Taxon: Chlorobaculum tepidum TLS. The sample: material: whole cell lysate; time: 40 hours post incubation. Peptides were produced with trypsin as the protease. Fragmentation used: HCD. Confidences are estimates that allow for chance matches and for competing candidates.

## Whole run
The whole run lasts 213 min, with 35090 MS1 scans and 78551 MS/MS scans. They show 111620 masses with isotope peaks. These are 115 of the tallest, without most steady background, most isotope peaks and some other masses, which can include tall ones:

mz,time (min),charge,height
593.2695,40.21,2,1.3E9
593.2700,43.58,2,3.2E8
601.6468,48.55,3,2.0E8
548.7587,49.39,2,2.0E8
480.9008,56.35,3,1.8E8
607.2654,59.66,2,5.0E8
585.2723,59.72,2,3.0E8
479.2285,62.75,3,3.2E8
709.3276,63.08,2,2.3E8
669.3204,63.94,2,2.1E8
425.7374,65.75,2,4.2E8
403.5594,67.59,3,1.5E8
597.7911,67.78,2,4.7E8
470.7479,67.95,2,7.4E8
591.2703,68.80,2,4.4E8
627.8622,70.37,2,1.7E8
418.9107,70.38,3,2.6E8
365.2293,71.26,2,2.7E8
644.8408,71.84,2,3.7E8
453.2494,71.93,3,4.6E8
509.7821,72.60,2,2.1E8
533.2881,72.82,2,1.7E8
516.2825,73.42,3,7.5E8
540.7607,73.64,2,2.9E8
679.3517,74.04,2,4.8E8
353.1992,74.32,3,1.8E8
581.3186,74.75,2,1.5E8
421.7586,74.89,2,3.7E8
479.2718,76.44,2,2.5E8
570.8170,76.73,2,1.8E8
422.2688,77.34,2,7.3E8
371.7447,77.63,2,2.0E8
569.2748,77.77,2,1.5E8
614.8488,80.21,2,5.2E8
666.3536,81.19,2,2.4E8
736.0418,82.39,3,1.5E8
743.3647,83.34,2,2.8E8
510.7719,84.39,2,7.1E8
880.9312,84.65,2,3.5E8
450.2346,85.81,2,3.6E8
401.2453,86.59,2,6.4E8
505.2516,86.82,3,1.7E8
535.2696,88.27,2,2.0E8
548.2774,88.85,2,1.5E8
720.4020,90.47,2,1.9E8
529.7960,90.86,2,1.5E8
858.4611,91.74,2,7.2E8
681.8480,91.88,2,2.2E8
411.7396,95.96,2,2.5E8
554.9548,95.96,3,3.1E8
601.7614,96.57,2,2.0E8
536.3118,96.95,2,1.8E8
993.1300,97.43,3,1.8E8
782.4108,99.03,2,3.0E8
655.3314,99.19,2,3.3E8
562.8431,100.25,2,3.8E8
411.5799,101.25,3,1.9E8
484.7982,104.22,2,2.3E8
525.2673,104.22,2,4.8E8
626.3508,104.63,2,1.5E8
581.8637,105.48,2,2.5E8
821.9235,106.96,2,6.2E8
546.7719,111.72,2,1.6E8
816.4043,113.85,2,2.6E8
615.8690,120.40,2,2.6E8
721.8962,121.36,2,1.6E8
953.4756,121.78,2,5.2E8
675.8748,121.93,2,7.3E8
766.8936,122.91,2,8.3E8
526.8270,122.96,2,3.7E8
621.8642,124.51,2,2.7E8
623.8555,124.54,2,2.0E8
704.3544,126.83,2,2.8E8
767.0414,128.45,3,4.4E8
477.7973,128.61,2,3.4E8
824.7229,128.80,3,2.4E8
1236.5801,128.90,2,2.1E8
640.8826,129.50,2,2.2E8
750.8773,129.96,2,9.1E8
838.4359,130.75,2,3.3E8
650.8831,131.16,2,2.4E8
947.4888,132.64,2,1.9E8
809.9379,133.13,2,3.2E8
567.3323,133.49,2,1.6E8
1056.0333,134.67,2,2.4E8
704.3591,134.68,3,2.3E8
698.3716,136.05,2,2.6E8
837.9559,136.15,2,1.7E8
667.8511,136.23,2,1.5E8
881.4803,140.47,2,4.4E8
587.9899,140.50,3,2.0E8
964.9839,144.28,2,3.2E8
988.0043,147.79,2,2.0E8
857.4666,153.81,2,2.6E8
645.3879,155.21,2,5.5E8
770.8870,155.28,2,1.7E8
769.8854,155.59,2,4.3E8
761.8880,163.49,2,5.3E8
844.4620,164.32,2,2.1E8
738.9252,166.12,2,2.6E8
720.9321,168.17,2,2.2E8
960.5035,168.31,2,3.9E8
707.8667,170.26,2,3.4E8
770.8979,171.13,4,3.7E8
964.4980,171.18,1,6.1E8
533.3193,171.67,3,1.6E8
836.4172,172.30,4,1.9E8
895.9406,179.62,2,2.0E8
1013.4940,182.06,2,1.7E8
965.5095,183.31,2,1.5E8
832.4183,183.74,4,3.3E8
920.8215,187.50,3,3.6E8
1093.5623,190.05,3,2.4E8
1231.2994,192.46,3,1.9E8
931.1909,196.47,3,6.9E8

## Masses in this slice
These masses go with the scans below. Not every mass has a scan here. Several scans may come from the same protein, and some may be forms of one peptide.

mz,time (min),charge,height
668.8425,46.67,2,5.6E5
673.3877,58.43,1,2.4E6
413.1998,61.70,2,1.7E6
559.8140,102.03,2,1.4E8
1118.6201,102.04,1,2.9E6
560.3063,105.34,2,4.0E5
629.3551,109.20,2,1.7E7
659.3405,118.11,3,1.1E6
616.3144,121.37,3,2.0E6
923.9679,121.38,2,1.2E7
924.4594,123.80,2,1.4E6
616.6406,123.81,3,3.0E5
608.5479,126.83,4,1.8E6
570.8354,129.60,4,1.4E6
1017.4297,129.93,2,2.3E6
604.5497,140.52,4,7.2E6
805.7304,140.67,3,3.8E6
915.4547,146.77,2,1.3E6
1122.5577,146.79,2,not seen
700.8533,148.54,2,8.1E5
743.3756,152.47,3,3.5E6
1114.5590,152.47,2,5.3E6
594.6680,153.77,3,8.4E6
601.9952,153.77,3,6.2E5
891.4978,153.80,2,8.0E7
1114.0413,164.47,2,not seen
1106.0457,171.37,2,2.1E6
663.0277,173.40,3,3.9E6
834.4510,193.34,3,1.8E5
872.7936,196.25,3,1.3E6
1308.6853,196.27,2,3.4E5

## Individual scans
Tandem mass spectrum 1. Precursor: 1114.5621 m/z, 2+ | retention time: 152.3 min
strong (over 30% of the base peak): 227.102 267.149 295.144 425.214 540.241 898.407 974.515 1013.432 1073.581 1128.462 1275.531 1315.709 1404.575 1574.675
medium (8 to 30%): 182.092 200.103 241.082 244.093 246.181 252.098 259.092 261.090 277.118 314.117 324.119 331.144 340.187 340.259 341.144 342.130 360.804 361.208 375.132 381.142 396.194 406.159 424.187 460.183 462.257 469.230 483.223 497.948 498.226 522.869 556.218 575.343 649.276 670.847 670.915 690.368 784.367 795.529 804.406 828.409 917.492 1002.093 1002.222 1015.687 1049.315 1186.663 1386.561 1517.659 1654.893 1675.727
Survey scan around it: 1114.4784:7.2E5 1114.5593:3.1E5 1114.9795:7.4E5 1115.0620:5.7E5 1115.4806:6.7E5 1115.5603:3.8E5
Fragment ions: 246.181 = y(2) +VK | 361.208 = y(3) +D | 462.257 = y(4) +T | 575.343 = y(5) +L | 690.368 = y(6) +D | 804.406 = y(7) +N | 917.492 = y(8) +I | 974.515 = y(9) +G | 1073.581 = y(10) +V | 1186.663 = y(11) +I | 1315.709 = y(12) +E | 1654.893 = y(15) +PEI | 200.103 = b(2) +QA | 331.144 = b(3) +M | 460.183 = b(4) +E | 182.092 = b(2)-18 | 314.117 = b(3)-17 | 556.218 = b(5)-18 | 340.187 = int(PEI) | 341.144 = int(ENP) | 375.132 = int(MEN) | 469.230 = int(PEIE)
Candidates, best first:
  QAMENPEIEIVGINDLTDVK (firm, 99%)
Looks chimeric with: FFEETGLEFDDNMIDSYR (2+), giving 295.144 = b(2) | 424.187 = b(3) | 425.214 = y(3) | 540.241 = y(4) | 784.367 = y(6) | 898.407 = y(7) | 1013.432 = y(8) | 1128.462 = y(9) | 1275.531 = y(10) | 1404.575 = y(11) | 1517.659 = y(12) | 1574.675 = y(13) | 1675.727 = y(14)

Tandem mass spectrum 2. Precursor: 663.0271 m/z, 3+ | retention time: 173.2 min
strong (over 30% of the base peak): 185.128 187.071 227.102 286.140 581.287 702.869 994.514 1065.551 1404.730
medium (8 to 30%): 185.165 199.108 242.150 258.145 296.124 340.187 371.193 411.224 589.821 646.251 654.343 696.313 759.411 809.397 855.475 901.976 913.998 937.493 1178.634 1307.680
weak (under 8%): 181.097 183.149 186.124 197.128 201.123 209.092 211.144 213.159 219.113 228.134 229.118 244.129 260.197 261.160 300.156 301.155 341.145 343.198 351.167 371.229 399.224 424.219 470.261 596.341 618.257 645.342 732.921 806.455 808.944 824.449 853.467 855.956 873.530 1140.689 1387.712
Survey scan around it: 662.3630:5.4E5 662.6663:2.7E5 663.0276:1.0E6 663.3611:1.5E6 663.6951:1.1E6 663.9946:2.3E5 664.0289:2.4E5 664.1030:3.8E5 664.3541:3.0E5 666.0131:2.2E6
Fragment ions: 581.287 = y(5) | 696.313 = y(6) +D | 809.397 = y(7) +L | 937.493 = y(8) +K | 994.514 = y(9) +G | 1065.551 = y(10) +A | 1178.634 = y(11) +L | 589.821 = y(11)(2+) | 1307.680 = y(12) +E | 654.343 = y(12)(2+) | 1404.730 = y(13) +P | 702.869 = y(13)(2+) | 759.411 = y(14)(2+) +L | 808.944 = y(15)(2+) +V | 901.976 = y(17)(2+) +GE | 185.128 = b(2) +AI | 242.150 = b(3) +G | 371.193 = b(4) +E | 470.261 = b(5) +V | 645.342 = y(12)-18(2+) | 1387.712 = y(13)-17 | 343.198 = a(4) | 183.149 = int(LP-28) | 185.165 = int(VL-28) | 186.124 = int(GK) | 187.071 = int(GE) | 199.108 = int(PE-28) | 201.123 = int(EV-28) | 209.092 = int(PE-18) | 211.144 = int(LP) | 213.159 = int(VL) | 219.113 = int(FA) | 227.102 = int(PE) | 229.118 = int(EV) | 286.140 = int(GEV) | 300.156 = int(IGE) | 340.187 = int(LPE) | 399.224 = int(IGEV) | 411.224 = int(PELA) | 596.341 = int(PELAGK)
Candidates, best first:
  AIGEVLPELAGKLDGFAMR (firm, 99%)

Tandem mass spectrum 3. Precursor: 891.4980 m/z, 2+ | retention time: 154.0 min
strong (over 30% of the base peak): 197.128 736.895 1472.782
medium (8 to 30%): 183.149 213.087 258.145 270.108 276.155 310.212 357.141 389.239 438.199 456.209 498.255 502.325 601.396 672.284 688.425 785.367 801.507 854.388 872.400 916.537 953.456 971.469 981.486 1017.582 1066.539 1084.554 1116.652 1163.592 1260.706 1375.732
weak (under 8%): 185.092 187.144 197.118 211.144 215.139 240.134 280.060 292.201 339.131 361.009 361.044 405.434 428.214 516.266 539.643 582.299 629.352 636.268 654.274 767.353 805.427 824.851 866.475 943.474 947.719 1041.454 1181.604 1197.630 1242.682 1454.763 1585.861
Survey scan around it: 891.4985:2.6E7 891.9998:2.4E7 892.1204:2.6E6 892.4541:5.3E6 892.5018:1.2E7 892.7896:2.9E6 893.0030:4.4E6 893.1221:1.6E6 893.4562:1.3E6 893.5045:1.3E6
Fragment ions: 276.155 = y(2) +EK | 389.239 = y(3) +I | 502.325 = y(4) +I | 601.396 = y(5) +V | 688.425 = y(6) +S | 801.507 = y(7) +L | 916.537 = y(8) +D | 1017.582 = y(9) +T | 1116.652 = y(10) +V | 1260.706 = y(12) +GS | 1375.732 = y(13) +D | 1472.782 = y(14) +P | 736.895 = y(14)(2+) | 1585.861 = y(15) +I | 197.128 = b(2) +VP | 310.212 = b(3) +I | 981.486 = b(10) | 1181.604 = b(12) +LS | 258.145 = y(2)-18 | 1454.763 = y(14)-18 | 292.201 = b(3)-18 | 1163.592 = b(12)-18 | 183.149 = int(PI-28) | 185.092 = int(PD-28) | 211.144 = int(PI) | 213.087 = int(PD) | 270.108 = int(PDG) | 357.141 = int(PDGS) | 456.209 = int(PDGSV)
Candidates, best first:
  VPIPDGSVTDLSVIIEK (firm, 99%)

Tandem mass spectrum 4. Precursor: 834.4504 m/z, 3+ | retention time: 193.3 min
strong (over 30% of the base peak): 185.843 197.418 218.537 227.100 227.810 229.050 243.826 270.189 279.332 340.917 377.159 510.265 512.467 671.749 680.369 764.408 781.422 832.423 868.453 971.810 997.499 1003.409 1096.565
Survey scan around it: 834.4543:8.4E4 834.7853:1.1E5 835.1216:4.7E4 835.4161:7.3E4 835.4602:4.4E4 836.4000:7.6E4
Fragment ions: 510.265 = y(4) | 680.369 = y(6) +GI | 781.422 = y(7) +T | 868.453 = y(8) +S | 997.499 = y(9) +E | 1096.565 = y(10) +V | 764.408 = b(7)
Candidates, best first:
  PAQLPWASLGATLVVESTGIFTSR (good, 90%)

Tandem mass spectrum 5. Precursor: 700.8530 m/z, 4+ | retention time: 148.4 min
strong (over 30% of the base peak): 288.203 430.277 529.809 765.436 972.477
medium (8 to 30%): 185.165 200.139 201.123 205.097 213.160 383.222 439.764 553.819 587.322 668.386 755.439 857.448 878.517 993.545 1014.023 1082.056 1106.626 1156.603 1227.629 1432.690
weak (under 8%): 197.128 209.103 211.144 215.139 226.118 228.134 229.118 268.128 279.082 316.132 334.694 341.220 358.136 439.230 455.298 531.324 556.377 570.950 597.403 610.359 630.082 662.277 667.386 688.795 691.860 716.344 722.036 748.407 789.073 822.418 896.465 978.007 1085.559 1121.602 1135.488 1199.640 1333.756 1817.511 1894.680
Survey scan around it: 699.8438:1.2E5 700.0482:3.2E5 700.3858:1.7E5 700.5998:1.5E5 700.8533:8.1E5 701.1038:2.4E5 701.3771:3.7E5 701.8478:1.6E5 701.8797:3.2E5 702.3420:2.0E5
Fragment ions: 288.203 = y(2) +LR | 531.324 = y(4) +KD | 668.386 = y(5) +H | 334.694 = y(5)(2+) | 765.436 = y(6) +P | 383.222 = y(6)(2+) | 878.517 = y(7) +L | 439.764 = y(7)(2+) | 993.545 = y(8) +D | 1106.626 = y(9) +L | 553.819 = y(9)(2+) | 610.359 = y(10)(2+) +I | 1333.756 = y(11) +N | 667.386 = y(11)(2+) | 896.465 = y(15)(2+) | 978.007 = y(16)(2+) +Y | 1082.056 = y(18)(2+) +HA | 205.097 = b(2) +GF | 748.407 = y(6)-17 | 341.220 = int(NIL) | 358.136 = int(NDQ) | 439.230 = int(TTVH)
Candidates, best first:
  GFMTTVHAYTNDQNILDLPHKDLR picked at isotope +1 (firm, 99%)

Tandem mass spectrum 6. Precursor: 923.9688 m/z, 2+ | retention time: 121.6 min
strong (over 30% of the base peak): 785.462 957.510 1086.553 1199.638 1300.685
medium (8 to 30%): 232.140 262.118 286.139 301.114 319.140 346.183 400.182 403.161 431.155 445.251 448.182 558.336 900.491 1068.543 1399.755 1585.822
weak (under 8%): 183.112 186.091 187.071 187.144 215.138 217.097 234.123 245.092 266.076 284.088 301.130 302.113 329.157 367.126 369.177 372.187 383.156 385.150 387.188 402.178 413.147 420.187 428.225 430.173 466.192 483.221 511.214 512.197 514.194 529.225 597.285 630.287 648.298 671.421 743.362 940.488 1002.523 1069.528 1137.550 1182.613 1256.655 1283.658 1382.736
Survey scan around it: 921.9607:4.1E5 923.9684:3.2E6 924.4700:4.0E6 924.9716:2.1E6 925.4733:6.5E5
Fragment ions: 232.140 = y(2) +GR | 346.183 = y(3) +N | 445.251 = y(4) +V | 558.336 = y(5) +I | 671.421 = y(6) +L | 785.462 = y(7) +N | 900.491 = y(8) +D | 957.510 = y(9) +G | 1086.553 = y(10) +E | 1199.638 = y(11) +I | 1300.685 = y(12) +T | 1399.755 = y(13) +V | 1585.822 = y(15) +GE | 262.118 = b(2) +FN | 319.140 = b(3) +G | 448.182 = b(4) +E | 648.298 = b(6) +VT | 329.157 = y(3)-17 | 428.225 = y(4)-17 | 940.488 = y(9)-17 | 1068.543 = y(10)-18 | 1069.528 = y(10)-17 | 1182.613 = y(11)-17 | 1283.658 = y(12)-17 | 1382.736 = y(13)-17 | 245.092 = b(2)-17 | 301.130 = b(3)-18 | 302.113 = b(3)-17 | 430.173 = b(4)-18 | 431.155 = b(4)-17 | 630.287 = b(6)-18 | 234.123 = a(2) | 420.187 = a(4) | 187.071 = int(GE) | 187.144 = int(TI-28) | 215.138 = int(TI) | 286.139 = int(GEV) | 301.114 = int(NGE) | 387.188 = int(GEVT) | 400.182 = int(NGEV)
Candidates, best first:
  FNGEVTIEGDNLIVNGR (firm, 99%)

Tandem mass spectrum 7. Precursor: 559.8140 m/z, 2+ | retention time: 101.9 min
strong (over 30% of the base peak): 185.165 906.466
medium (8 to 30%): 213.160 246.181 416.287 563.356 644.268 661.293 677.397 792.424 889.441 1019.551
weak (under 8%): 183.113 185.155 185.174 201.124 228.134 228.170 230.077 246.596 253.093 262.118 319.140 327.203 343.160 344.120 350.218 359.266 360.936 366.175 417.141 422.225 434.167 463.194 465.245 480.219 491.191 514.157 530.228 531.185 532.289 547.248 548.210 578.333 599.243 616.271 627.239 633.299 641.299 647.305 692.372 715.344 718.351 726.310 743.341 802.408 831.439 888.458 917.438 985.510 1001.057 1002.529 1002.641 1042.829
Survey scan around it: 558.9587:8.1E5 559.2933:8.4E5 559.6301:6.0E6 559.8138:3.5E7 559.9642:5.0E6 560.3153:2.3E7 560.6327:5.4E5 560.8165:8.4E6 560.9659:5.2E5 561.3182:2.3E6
Fragment ions: 246.181 = y(2) +VK | 359.266 = y(3) +I | 416.287 = y(4) +G | 563.356 = y(5) +F | 677.397 = y(6) +N | 792.424 = y(7) +D | 906.466 = y(8) +N | 1019.551 = y(9) +L | 213.160 = b(2) +VL | 327.203 = b(3) +N | 228.170 = y(2)-18 | 888.458 = y(8)-18 | 889.441 = y(8)-17 | 1002.529 = y(9)-17 | 743.341 = b(7)-17 | 185.165 = a(2) | 228.134 = int(LN) | 230.077 = int(ND) | 262.118 = int(NF) | 319.140 = int(NFG) | 343.160 = int(LND) | 344.120 = int(NDN) | 434.167 = int(DNFG) | 491.191 = int(NDNF)
Candidates, best first:
  VLNDNFGIVK (firm, 99%)

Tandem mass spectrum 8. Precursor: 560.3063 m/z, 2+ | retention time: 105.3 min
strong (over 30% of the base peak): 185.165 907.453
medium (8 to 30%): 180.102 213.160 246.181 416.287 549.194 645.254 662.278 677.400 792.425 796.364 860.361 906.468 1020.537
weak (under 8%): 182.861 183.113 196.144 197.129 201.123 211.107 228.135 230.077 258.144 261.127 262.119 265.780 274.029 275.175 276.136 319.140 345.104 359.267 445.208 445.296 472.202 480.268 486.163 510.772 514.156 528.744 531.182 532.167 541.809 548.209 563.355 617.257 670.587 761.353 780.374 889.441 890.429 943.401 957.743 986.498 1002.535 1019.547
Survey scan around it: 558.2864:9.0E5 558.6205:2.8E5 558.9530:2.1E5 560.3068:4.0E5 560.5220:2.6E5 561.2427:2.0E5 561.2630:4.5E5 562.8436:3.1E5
Compared with scan 7, this peptide measures about 0.98 Da heavier. The peaks in common include that scan's b(2), y(2), y(3), y(4), y(5), y(6) and y(7). Shifted by that mass: scan 7's y(8) to 907.453, y(9) to 1020.537.
Fragment ions: 246.181 = y(2) +VK | 359.267 = y(3) +I | 416.287 = y(4) +G | 563.355 = y(5) +F | 677.400 = y(6) +N | 792.425 = y(7) +D | 907.453 = y(8) +N[+0.9840] | 1020.537 = y(9) +L | 510.772 = y(9)(2+) | 213.160 = b(2) +VL | 761.353 = b(7) | 889.441 = y(8)-18 | 890.429 = y(8)-17 | 1002.535 = y(9)-18 | 185.165 = a(2) | 230.077 = int(DN) | 262.119 = int(NF) | 319.140 = int(NFG) | 345.104 = int(N[+0.9840]DN)
Candidates, best first:
  VLN[+0.9840]DNFGIVK (firm, 99%)

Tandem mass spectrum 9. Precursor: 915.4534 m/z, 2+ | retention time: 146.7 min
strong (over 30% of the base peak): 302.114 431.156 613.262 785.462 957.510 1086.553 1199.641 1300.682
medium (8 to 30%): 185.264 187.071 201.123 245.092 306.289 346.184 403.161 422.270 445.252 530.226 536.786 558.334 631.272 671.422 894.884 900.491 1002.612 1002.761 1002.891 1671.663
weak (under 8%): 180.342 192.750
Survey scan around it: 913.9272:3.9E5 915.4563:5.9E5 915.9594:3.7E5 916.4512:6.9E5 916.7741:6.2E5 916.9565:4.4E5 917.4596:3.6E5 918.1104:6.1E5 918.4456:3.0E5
Compared with scan 6, the neutral mass is about 17.03 Da lighter. Recurring here: that scan's y(5), y(6), y(7), y(8), y(9), y(10), y(11) and y(12). Moved by the same mass: scan 6's b(2) to 245.092, b(3) to 302.114, b(4) to 431.156, b(6) to 631.272.
Fragment ions: 346.184 = y(3) +NGR | 445.252 = y(4) +V | 558.334 = y(5) +I | 671.422 = y(6) +L | 785.462 = y(7) +N | 900.491 = y(8) +D | 957.510 = y(9) +G | 1086.553 = y(10) +E | 1199.641 = y(11) +I | 1300.682 = y(12) +T | 245.092 = b(2) +FN[-17.0265] | 302.114 = b(3) +G | 431.156 = b(4) +E | 530.226 = b(5) +V | 631.272 = b(6) +T | 613.262 = b(6)-18 | 403.161 = a(4) | 187.071 = int(GE) | 201.123 = int(VT)
Candidates, best first:
  FN[-17.0265]GEVTIEGDNLIVNGR (fair, 75%)

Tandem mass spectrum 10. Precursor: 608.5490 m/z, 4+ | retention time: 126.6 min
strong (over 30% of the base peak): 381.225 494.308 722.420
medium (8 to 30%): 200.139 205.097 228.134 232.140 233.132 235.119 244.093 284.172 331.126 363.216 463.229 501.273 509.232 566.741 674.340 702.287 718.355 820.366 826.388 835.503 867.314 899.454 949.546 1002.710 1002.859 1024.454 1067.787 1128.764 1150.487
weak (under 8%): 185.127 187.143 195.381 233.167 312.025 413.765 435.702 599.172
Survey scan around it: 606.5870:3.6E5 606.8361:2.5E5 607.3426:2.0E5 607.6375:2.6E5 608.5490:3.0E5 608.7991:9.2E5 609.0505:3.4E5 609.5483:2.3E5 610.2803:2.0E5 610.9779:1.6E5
Fragment ions: 284.172 = y(2) +HK | 381.225 = y(3) +P | 494.308 = y(4) +L | 722.420 = y(6) +LD | 835.503 = y(7) +I | 949.546 = y(8) +N | 205.097 = b(2) +GF | 1024.454 = b(9) | 363.216 = y(3)-18 | 200.139 = int(NI-28) | 228.134 = int(NI) | 235.119 = int(PH) | 244.093 = int(DQ) | 331.126 = int(TND) | 463.229 = int(DLPH)
Candidates, best first:
  GFM[+15.9949]TTVHAYTNDQNILDLPHK (good, 90%)

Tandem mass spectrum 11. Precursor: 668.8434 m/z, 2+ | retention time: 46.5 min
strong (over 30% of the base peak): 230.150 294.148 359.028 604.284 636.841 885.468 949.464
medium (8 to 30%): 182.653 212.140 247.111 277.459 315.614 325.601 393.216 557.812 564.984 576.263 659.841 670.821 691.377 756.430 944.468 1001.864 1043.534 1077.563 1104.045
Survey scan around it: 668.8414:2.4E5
Fragment ions: 294.148 = y(2) +M[+15.9949]K | 393.216 = y(3) +V | 691.377 = y(6) +INA | 949.464 = y(8) +EE | 1077.563 = y(9) +K | 944.468 = b(9) | 1043.534 = b(10) +V | 230.150 = y(2)-64 | 885.468 = y(8)-64 | 636.841 = precursor-64(2+) | 659.841 = precursor-18(2+)
Candidates, best first:
  SATKEEINAVM[+15.9949]K (good, 90%)

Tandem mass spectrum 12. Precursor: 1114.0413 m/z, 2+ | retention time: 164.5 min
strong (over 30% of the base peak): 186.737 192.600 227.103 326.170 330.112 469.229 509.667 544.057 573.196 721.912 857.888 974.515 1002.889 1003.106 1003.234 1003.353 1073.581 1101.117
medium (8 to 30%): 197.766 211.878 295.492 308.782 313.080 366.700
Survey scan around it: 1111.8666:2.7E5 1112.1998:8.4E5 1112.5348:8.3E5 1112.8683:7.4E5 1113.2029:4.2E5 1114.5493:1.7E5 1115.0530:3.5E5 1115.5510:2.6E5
Fragment ions: 974.515 = y(9) | 1073.581 = y(10) +V | 330.112 = b(3) +[-17.0265]-QAM[+15.9949] | 573.196 = b(5) +EN | 313.080 = b(3)-17 | 469.229 = int(PEIE)
Candidates, best first:
  [-17.0265]-QAM[+15.9949]ENPEIEIVGINDLTDVK (tentative, 60%)

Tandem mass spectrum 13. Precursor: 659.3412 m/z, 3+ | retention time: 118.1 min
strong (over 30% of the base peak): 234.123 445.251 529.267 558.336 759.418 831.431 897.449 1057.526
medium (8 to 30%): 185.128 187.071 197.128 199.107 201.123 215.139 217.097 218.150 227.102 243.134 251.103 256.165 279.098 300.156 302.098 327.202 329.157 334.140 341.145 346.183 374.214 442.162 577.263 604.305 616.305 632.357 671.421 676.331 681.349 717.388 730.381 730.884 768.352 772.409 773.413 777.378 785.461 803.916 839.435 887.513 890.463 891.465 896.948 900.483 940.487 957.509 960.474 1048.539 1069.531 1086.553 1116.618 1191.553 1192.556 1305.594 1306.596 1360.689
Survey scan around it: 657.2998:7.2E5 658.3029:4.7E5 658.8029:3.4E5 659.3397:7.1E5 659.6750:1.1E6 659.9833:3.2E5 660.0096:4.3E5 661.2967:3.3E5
Against scan 6, this peptide measures about 129.08 Da heavier. Recurring here: scan 6's y(3), y(4), y(5), y(6), y(7), y(8), y(9) and y(10). Moved by the same mass: scan 6's b(4) to 577.263 (b(5) here), b(6) to 777.378 (b(7) here).
Fragment ions: 346.183 = y(3) +NGR | 445.251 = y(4) +V | 558.336 = y(5) +I | 671.421 = y(6) +L | 785.461 = y(7) +N | 900.483 = y(8) +D | 957.509 = y(9) +G | 1086.553 = y(10) +E | 577.263 = b(5) | 676.331 = b(6) +V | 777.378 = b(7) +T | 890.463 = b(8) +I | 1191.553 = b(11) +EGD | 1305.594 = b(12) +N | 329.157 = y(3)-17 | 940.487 = y(9)-17 | 1069.531 = y(10)-17 | 300.156 = int(IEG) | 302.098 = int(N[+0.9840]GE) | 327.202 = int(IVN) | 891.465 = b(8) iso1 | 1192.556 = b(11) iso1 | 1306.596 = b(12) iso1
Candidates, best first:
  KFN[+0.9840]GEVTIEGDNLIVNGR (good, 95%)

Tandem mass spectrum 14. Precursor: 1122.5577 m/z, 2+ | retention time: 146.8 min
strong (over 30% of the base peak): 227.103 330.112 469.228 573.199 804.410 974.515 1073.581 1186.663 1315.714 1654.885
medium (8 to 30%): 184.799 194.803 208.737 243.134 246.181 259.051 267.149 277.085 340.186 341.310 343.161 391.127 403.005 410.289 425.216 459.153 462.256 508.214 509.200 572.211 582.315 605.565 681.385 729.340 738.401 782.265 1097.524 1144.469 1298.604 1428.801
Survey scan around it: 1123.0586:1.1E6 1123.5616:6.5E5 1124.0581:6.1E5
Against scan 1, this peptide measures about 15.99 Da heavier. Shared peaks include scan 1's y(2), y(4), y(7), y(9), y(10), y(11), y(12) and y(15).
Fragment ions: 246.181 = y(2) +VK | 462.256 = y(4) +TD | 804.410 = y(7) +NDL | 974.515 = y(9) +GI | 1073.581 = y(10) +V | 1186.663 = y(11) +I | 1315.714 = y(12) +E | 1428.801 = y(13) +I | 1654.885 = y(15) +PE | 330.112 = b(3)-17 | 459.153 = b(4)-17 | 572.211 = b(5)-18 | 573.199 = b(5)-17 | 227.103 = int(PE) | 243.134 = int(EI) | 277.085 = int(M[+15.9949]E) | 340.186 = int(PEI) | 343.161 = int(IND) | 391.127 = int(M[+15.9949]EN) | 469.228 = int(PEIE) | 582.315 = int(PEIEI) | 681.385 = int(PEIEIV)
Candidates, best first:
  QAM[+15.9949]ENPEIEIVGINDLTDVK (good, 90%)

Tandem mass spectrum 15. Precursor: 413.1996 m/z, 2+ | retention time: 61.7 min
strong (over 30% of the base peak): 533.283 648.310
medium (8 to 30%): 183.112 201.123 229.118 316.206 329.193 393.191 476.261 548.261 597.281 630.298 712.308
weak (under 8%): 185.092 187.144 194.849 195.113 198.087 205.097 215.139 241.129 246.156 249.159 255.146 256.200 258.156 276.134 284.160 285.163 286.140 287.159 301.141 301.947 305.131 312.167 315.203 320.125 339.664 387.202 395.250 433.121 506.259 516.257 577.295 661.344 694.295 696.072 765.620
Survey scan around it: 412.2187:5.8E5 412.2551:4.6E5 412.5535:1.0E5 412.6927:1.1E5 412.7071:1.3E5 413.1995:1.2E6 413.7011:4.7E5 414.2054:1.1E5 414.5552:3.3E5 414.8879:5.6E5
Fragment ions: 393.191 = y(3) +AM[+15.9949]R | 597.281 = y(5) +GF | 712.308 = y(6) +D | 229.118 = b(2) +LD | 286.140 = b(3) +G | 258.156 = y(2)-64 | 305.131 = y(2)-17 | 329.193 = y(3)-64 | 476.261 = y(4)-64 | 533.283 = y(5)-64 | 648.310 = y(6)-64 | 694.295 = y(6)-18 | 201.123 = a(2) | 276.134 = int(GFA) | 320.125 = int(DGF)
Candidates, best first:
  LDGFAM[+15.9949]R (firm, 99%)

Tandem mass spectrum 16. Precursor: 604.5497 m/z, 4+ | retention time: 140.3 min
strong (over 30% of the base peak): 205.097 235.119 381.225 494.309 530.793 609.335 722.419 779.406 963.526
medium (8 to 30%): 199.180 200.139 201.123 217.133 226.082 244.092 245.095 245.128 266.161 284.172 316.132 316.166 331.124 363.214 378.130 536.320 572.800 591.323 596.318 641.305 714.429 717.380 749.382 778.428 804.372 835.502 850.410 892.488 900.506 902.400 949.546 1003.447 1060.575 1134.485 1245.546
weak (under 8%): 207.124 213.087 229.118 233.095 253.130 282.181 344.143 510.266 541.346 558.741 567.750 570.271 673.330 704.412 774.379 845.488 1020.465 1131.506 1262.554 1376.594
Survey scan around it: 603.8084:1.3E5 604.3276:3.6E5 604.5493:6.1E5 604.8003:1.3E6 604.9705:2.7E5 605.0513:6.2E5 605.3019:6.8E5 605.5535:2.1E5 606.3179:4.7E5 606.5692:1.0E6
Compared with scan 10, this peptide measures about 16.00 Da lighter. Shared peaks include scan 10's b(2), y(2), y(3), y(4), y(6), y(7) and y(8).
Fragment ions: 284.172 = y(2) +HK | 381.225 = y(3) +P | 494.309 = y(4) +L | 609.335 = y(5) +D | 722.419 = y(6) +L | 835.502 = y(7) +I | 949.546 = y(8) +N | 205.097 = b(2) +GF | 266.161 = y(2)-18 | 363.214 = y(3)-18 | 591.323 = y(5)-18 | 704.412 = y(6)-18 | 1060.575 = y(9)-17 | 530.793 = y(9)-17(2+) | 201.123 = int(TV) | 207.124 = int(PH-28) | 229.118 = int(LD) | 233.095 = int(MT) | 235.119 = int(PH) | 244.092 = int(DQ) | 331.124 = int(TND)
Candidates, best first:
  GFMTTVHAYTNDQNILDLPHK (good, 90%)

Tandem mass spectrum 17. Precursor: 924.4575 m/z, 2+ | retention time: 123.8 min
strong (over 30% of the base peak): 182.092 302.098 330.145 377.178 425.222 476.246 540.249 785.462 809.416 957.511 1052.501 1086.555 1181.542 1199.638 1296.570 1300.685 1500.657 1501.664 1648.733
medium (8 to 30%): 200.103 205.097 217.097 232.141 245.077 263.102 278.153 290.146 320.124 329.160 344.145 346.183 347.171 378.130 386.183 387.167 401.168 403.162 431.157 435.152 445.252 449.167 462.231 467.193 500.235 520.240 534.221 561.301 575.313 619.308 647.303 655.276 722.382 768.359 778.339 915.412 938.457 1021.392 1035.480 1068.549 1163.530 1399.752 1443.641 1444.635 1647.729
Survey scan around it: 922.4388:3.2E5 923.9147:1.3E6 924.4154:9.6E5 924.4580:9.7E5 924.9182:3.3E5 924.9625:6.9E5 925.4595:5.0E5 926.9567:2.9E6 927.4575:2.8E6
Against scan 6, this peptide measures about 0.98 Da heavier. The peaks in common include that scan's y(3), y(4), y(7), y(9), y(10), y(11), y(12) and y(13). Moved by the same mass: scan 6's b(2) to 263.102, b(3) to 320.124, b(4) to 449.167.
Fragment ions: 232.141 = y(2) +GR | 346.183 = y(3) +N | 445.252 = y(4) +V | 785.462 = y(7) +NLI | 957.511 = y(9) +GD | 1086.555 = y(10) +E | 1199.638 = y(11) +I | 1300.685 = y(12) +T | 1399.752 = y(13) +V | 263.102 = b(2) +FN[+0.9840] | 320.124 = b(3) +G | 449.167 = b(4) +E | 329.160 = y(3)-17 | 1068.549 = y(10)-18 | 431.157 = b(4)-18 | 302.098 = int(N[+0.9840]GE) | 401.168 = int(N[+0.9840]GEV)
Candidates, best first:
  FN[+0.9840]GEVTIEGDNLIVNGR (firm, 98%)

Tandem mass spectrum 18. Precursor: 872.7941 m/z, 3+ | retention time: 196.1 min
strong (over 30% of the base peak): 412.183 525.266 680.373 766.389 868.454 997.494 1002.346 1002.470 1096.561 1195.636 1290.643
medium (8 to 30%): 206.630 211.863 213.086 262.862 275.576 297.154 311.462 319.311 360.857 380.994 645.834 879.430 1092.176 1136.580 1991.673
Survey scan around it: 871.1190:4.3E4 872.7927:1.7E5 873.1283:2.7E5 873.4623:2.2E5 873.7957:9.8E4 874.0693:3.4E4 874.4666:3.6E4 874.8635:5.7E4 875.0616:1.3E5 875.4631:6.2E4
Relative to scan 4, the neutral mass is about 115.03 Da heavier. The peaks in common include scan 4's y(6), y(8), y(9) and y(10). Moved by the same mass: scan 4's b(7) to 879.430 (b(8) here).
Fragment ions: 680.373 = y(6) | 868.454 = y(8) +ST | 997.494 = y(9) +E | 1096.561 = y(10) +V | 1195.636 = y(11) +V | 213.086 = b(2) +DP | 412.183 = b(4) +AQ | 525.266 = b(5) +L | 879.430 = b(8) +PWA | 1136.580 = b(11) +SLG | 1290.643 = b(13)-18 | 297.154 = int(PAQ)
Candidates, best first:
  DPAQLPWASLGATLVVESTGIFTSR (good, 90%)

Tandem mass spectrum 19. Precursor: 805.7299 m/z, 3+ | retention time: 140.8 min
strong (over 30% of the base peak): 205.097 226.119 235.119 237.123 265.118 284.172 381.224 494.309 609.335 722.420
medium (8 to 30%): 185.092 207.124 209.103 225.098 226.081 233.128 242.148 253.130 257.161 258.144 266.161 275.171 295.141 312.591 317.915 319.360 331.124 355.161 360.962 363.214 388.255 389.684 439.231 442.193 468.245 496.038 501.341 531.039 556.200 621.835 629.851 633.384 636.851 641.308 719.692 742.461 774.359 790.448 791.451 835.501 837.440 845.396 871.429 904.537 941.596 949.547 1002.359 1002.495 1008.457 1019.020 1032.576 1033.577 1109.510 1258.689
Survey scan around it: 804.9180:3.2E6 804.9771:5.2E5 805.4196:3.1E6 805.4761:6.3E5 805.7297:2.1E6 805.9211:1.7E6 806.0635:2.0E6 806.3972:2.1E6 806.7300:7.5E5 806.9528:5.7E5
Same neutral mass as scan 16, at another charge. Shared peaks include scan 16's b(2), y(2), y(3), y(4), y(5), y(6), y(7) and y(8).
Fragment ions: 284.172 = y(2) +HK | 381.224 = y(3) +P | 494.309 = y(4) +L | 609.335 = y(5) +D | 722.420 = y(6) +L | 835.501 = y(7) +I | 949.547 = y(8) +N | 205.097 = b(2) +GF | 774.359 = b(7) | 845.396 = b(8) +A | 1008.457 = b(9) +Y | 1109.510 = b(10) +T | 266.161 = y(2)-18 | 363.214 = y(3)-18 | 331.124 = int(TND) | 439.231 = int(TTVH)
Candidates, best first:
  GFMTTVHAYTNDQNILDLPHK (firm, 99%)
Looks chimeric with: TYSPQEISAMILQK (2+), giving 265.118 = b(2) | 275.171 = y(2) | 388.255 = y(3) | 501.341 = y(4) | 790.448 = y(7) | 1032.576 = y(9)

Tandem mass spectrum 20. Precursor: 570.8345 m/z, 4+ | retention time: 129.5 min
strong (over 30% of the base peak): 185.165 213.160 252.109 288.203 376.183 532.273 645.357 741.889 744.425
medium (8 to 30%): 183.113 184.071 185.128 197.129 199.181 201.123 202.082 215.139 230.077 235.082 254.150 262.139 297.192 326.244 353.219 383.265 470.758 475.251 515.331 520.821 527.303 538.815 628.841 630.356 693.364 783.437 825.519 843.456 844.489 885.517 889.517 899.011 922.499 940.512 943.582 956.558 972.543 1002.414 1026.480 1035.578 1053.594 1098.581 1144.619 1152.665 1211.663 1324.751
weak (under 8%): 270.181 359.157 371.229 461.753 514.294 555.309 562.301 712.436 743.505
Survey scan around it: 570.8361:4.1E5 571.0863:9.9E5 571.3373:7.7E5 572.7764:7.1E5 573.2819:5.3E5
Fragment ions: 262.139 = y(2) +DK | 376.183 = y(3) +N | 475.251 = y(4) +V | 532.273 = y(5) +G | 645.357 = y(6) +I | 744.425 = y(7) +V | 1144.619 = y(11) | 899.011 = y(17)(2+) | 213.160 = b(2) +VI | 326.244 = b(3) +I | 359.157 = y(3)-17 | 185.165 = a(2) | 183.113 = int(IS-18) | 197.129 = int(TI-18) | 201.123 = int(IS) | 215.139 = int(TI) | 270.181 = int(VIG) | 297.192 = int(PAK) | 383.265 = int(IVIG)
Candidates, best first:
  VIISAPAKDKIDATIVIGVNDK (good, 90%)
Looks chimeric with: NDPEFHQTLDNLLR (3+), giving 230.077 = b(2) | 288.203 = y(2) | 515.331 = y(4) | 630.356 = y(5) | 844.489 = y(7) | 972.543 = y(8)

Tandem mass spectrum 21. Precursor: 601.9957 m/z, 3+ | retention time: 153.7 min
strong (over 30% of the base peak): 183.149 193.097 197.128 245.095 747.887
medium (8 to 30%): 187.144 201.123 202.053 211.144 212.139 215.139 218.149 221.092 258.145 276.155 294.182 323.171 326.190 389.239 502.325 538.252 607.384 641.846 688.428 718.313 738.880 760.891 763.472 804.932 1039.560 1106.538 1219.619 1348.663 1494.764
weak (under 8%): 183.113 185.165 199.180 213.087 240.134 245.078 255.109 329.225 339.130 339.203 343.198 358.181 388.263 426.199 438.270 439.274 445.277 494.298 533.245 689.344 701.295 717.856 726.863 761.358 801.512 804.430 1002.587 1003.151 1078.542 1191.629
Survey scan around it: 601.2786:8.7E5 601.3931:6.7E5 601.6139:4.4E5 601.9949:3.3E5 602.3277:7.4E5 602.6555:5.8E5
Relative to scan 3, this peptide measures about 21.98 Da heavier. The peaks in common include scan 3's b(2), y(2), y(3), y(4), y(6) and y(7). Shifted by that mass, divided by the ion's charge: that scan's y(9) to 1039.560, y(14) to 1494.764, y(14)(2+) to 747.887.
Fragment ions: 276.155 = y(2) +EK | 389.239 = y(3) +I | 502.325 = y(4) +I | 688.428 = y(6) +SV | 801.512 = y(7) +L | 1039.560 = y(9) +TD[+21.9819] | 641.846 = y(12)(2+) +GSV | 1494.764 = y(14) +PD | 747.887 = y(14)(2+) | 804.430 = y(15)(2+) +I | 197.128 = b(2) +VP | 258.145 = y(2)-18 | 738.880 = y(14)-18(2+) | 804.932 = y(15)(2+) iso1
Candidates, best first:
  VPIPDGSVTDLSVIIEK plus a sodium ion in place of a proton (+21.982 Da), site not determined (good, 90%)

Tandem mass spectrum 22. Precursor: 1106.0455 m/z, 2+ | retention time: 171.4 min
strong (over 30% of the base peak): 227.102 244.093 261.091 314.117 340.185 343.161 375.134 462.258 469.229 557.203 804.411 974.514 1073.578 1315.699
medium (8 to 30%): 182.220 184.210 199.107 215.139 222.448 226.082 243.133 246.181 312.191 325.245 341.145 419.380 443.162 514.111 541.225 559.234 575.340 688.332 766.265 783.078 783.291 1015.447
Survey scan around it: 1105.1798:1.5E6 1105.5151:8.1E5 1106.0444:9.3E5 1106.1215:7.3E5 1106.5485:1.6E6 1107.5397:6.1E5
Relative to scan 1, the neutral mass is about 17.03 Da lighter. Shared peaks include that scan's y(2), y(4), y(5), y(7), y(9), y(10) and y(12). Moved by the same mass: that scan's b(3) to 314.117.
Fragment ions: 246.181 = y(2) +VK | 462.258 = y(4) +TD | 575.340 = y(5) +L | 804.411 = y(7) +ND | 974.514 = y(9) +GI | 1073.578 = y(10) +V | 1315.699 = y(12) +EI | 314.117 = b(3) +[-17.0265]-QAM | 443.162 = b(4) +E | 557.203 = b(5) +N | 783.291 = b(7) +PE | 766.265 = b(7)-17 | 199.107 = int(PE-28) | 215.139 = int(LT) | 226.082 = int(EN-18) | 227.102 = int(PE) | 243.133 = int(EI) | 244.093 = int(EN) | 261.091 = int(ME) | 340.185 = int(PEI) | 341.145 = int(ENP) | 343.161 = int(IND) | 375.134 = int(MEN) | 469.229 = int(PEIE)
Candidates, best first:
  [-17.0265]-QAMENPEIEIVGINDLTDVK (firm, 99%)

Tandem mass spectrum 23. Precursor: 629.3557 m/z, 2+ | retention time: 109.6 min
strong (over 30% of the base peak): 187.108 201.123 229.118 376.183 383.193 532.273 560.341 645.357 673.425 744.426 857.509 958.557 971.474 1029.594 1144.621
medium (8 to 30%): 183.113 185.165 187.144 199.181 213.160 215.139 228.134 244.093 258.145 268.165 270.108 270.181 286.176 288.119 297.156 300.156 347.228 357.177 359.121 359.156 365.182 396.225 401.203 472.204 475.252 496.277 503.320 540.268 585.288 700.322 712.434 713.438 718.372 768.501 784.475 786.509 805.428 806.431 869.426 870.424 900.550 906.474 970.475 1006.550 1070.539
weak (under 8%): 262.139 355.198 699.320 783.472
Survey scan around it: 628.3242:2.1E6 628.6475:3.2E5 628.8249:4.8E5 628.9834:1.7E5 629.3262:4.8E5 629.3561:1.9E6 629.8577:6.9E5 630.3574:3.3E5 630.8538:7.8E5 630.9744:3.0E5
Against scan 20, this peptide measures about 1022.61 Da lighter. The peaks in common include scan 20's y(2), y(3), y(4), y(5), y(6), y(7) and y(11).
Fragment ions: 262.139 = y(2) +DK | 376.183 = y(3) +N | 475.252 = y(4) +V | 532.273 = y(5) +G | 645.357 = y(6) +I | 744.426 = y(7) +V | 857.509 = y(8) +I | 958.557 = y(9) +T | 1029.594 = y(10) +A | 1144.621 = y(11) +D | 229.118 = b(2) +ID | 300.156 = b(3) +A | 401.203 = b(4) +T | 359.156 = y(3)-17 | 383.193 = b(4)-18 | 496.277 = b(5)-18 | 201.123 = a(2) | 185.165 = int(IV-28) | 187.144 = int(TI-28) | 213.160 = int(IV) | 215.139 = int(TI) | 268.165 = int(ATI-18) | 270.108 = int(DAT-18) | 270.181 = int(VIG) | 286.176 = int(ATI) | 288.119 = int(DAT)
Candidates, best first:
  IDATIVIGVNDK (firm, 99%)
Looks chimeric with: LDENLIGGVTVK (2+), giving 347.228 = y(3) | 472.204 = b(4) | 503.320 = y(5) | 560.341 = y(6) | 585.288 = b(5) | 673.425 = y(7) | 786.509 = y(8) | 900.550 = y(9)

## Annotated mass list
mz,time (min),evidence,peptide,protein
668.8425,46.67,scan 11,SATKEEINAVM[+15.9949]K,gapA
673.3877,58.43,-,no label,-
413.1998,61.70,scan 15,LDGFAM[+15.9949]R,gapA
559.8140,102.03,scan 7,VLNDNFGIVK,gapA
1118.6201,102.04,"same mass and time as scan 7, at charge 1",VLNDNFGIVK,gapA
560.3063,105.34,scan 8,VLN[+0.9840]DNFGIVK,gapA
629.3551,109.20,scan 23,IDATIVIGVNDK,gapA
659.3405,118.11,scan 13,KFN[+0.9840]GEVTIEGDNLIVNGR,gapA
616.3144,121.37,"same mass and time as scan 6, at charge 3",FNGEVTIEGDNLIVNGR,gapA
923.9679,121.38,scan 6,FNGEVTIEGDNLIVNGR,gapA
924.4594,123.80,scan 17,FN[+0.9840]GEVTIEGDNLIVNGR,gapA
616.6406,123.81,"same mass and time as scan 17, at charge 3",FN[+0.9840]GEVTIEGDNLIVNGR,gapA
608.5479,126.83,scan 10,GFM[+15.9949]TTVHAYTNDQNILDLPHK,gapA
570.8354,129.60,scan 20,VIISAPAKDKIDATIVIGVNDK,gapA
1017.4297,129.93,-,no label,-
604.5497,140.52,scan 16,GFMTTVHAYTNDQNILDLPHK,gapA
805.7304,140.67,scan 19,GFMTTVHAYTNDQNILDLPHK,gapA
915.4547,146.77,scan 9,FN[-17.0265]GEVTIEGDNLIVNGR (uncertain),"gapA, if the peptide is right"
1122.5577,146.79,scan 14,QAM[+15.9949]ENPEIEIVGINDLTDVK,gapA
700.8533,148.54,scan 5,GFMTTVHAYTNDQNILDLPHKDLR picked at isotope +1,gapA
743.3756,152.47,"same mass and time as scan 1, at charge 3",QAMENPEIEIVGINDLTDVK,gapA
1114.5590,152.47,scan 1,QAMENPEIEIVGINDLTDVK,gapA
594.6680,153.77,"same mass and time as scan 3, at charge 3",VPIPDGSVTDLSVIIEK,gapA
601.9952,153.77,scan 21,"VPIPDGSVTDLSVIIEK, carrying a sodium ion in place of a proton (+21.982 Da) at an undetermined site",gapA
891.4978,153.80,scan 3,VPIPDGSVTDLSVIIEK,gapA
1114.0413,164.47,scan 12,[-17.0265]-QAM[+15.9949]ENPEIEIVGINDLTDVK (uncertain),"gapA, if the peptide is right"
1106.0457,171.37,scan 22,[-17.0265]-QAMENPEIEIVGINDLTDVK,gapA
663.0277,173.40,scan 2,AIGEVLPELAGKLDGFAMR,gapA
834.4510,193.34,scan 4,PAQLPWASLGATLVVESTGIFTSR,gapA
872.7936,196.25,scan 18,DPAQLPWASLGATLVVESTGIFTSR,gapA
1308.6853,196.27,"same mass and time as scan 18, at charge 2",DPAQLPWASLGATLVVESTGIFTSR,gapA

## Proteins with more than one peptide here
- Scans 1, 2, 3, 4, 5, 6, 7, 8, 10, 11, 13, 14, 15, 16, 17, 18, 19, 20, 21, 22 and 23: 14 peptides of Glyceraldehyde-3-phosphate dehydrogenase (gapA, Q8KCE2). These scans cover residues 21-40, 54-71, 80-104, 118-139, 164-197 and 216-263 of its 334 residues. Scans 9 and 12 may belong here too.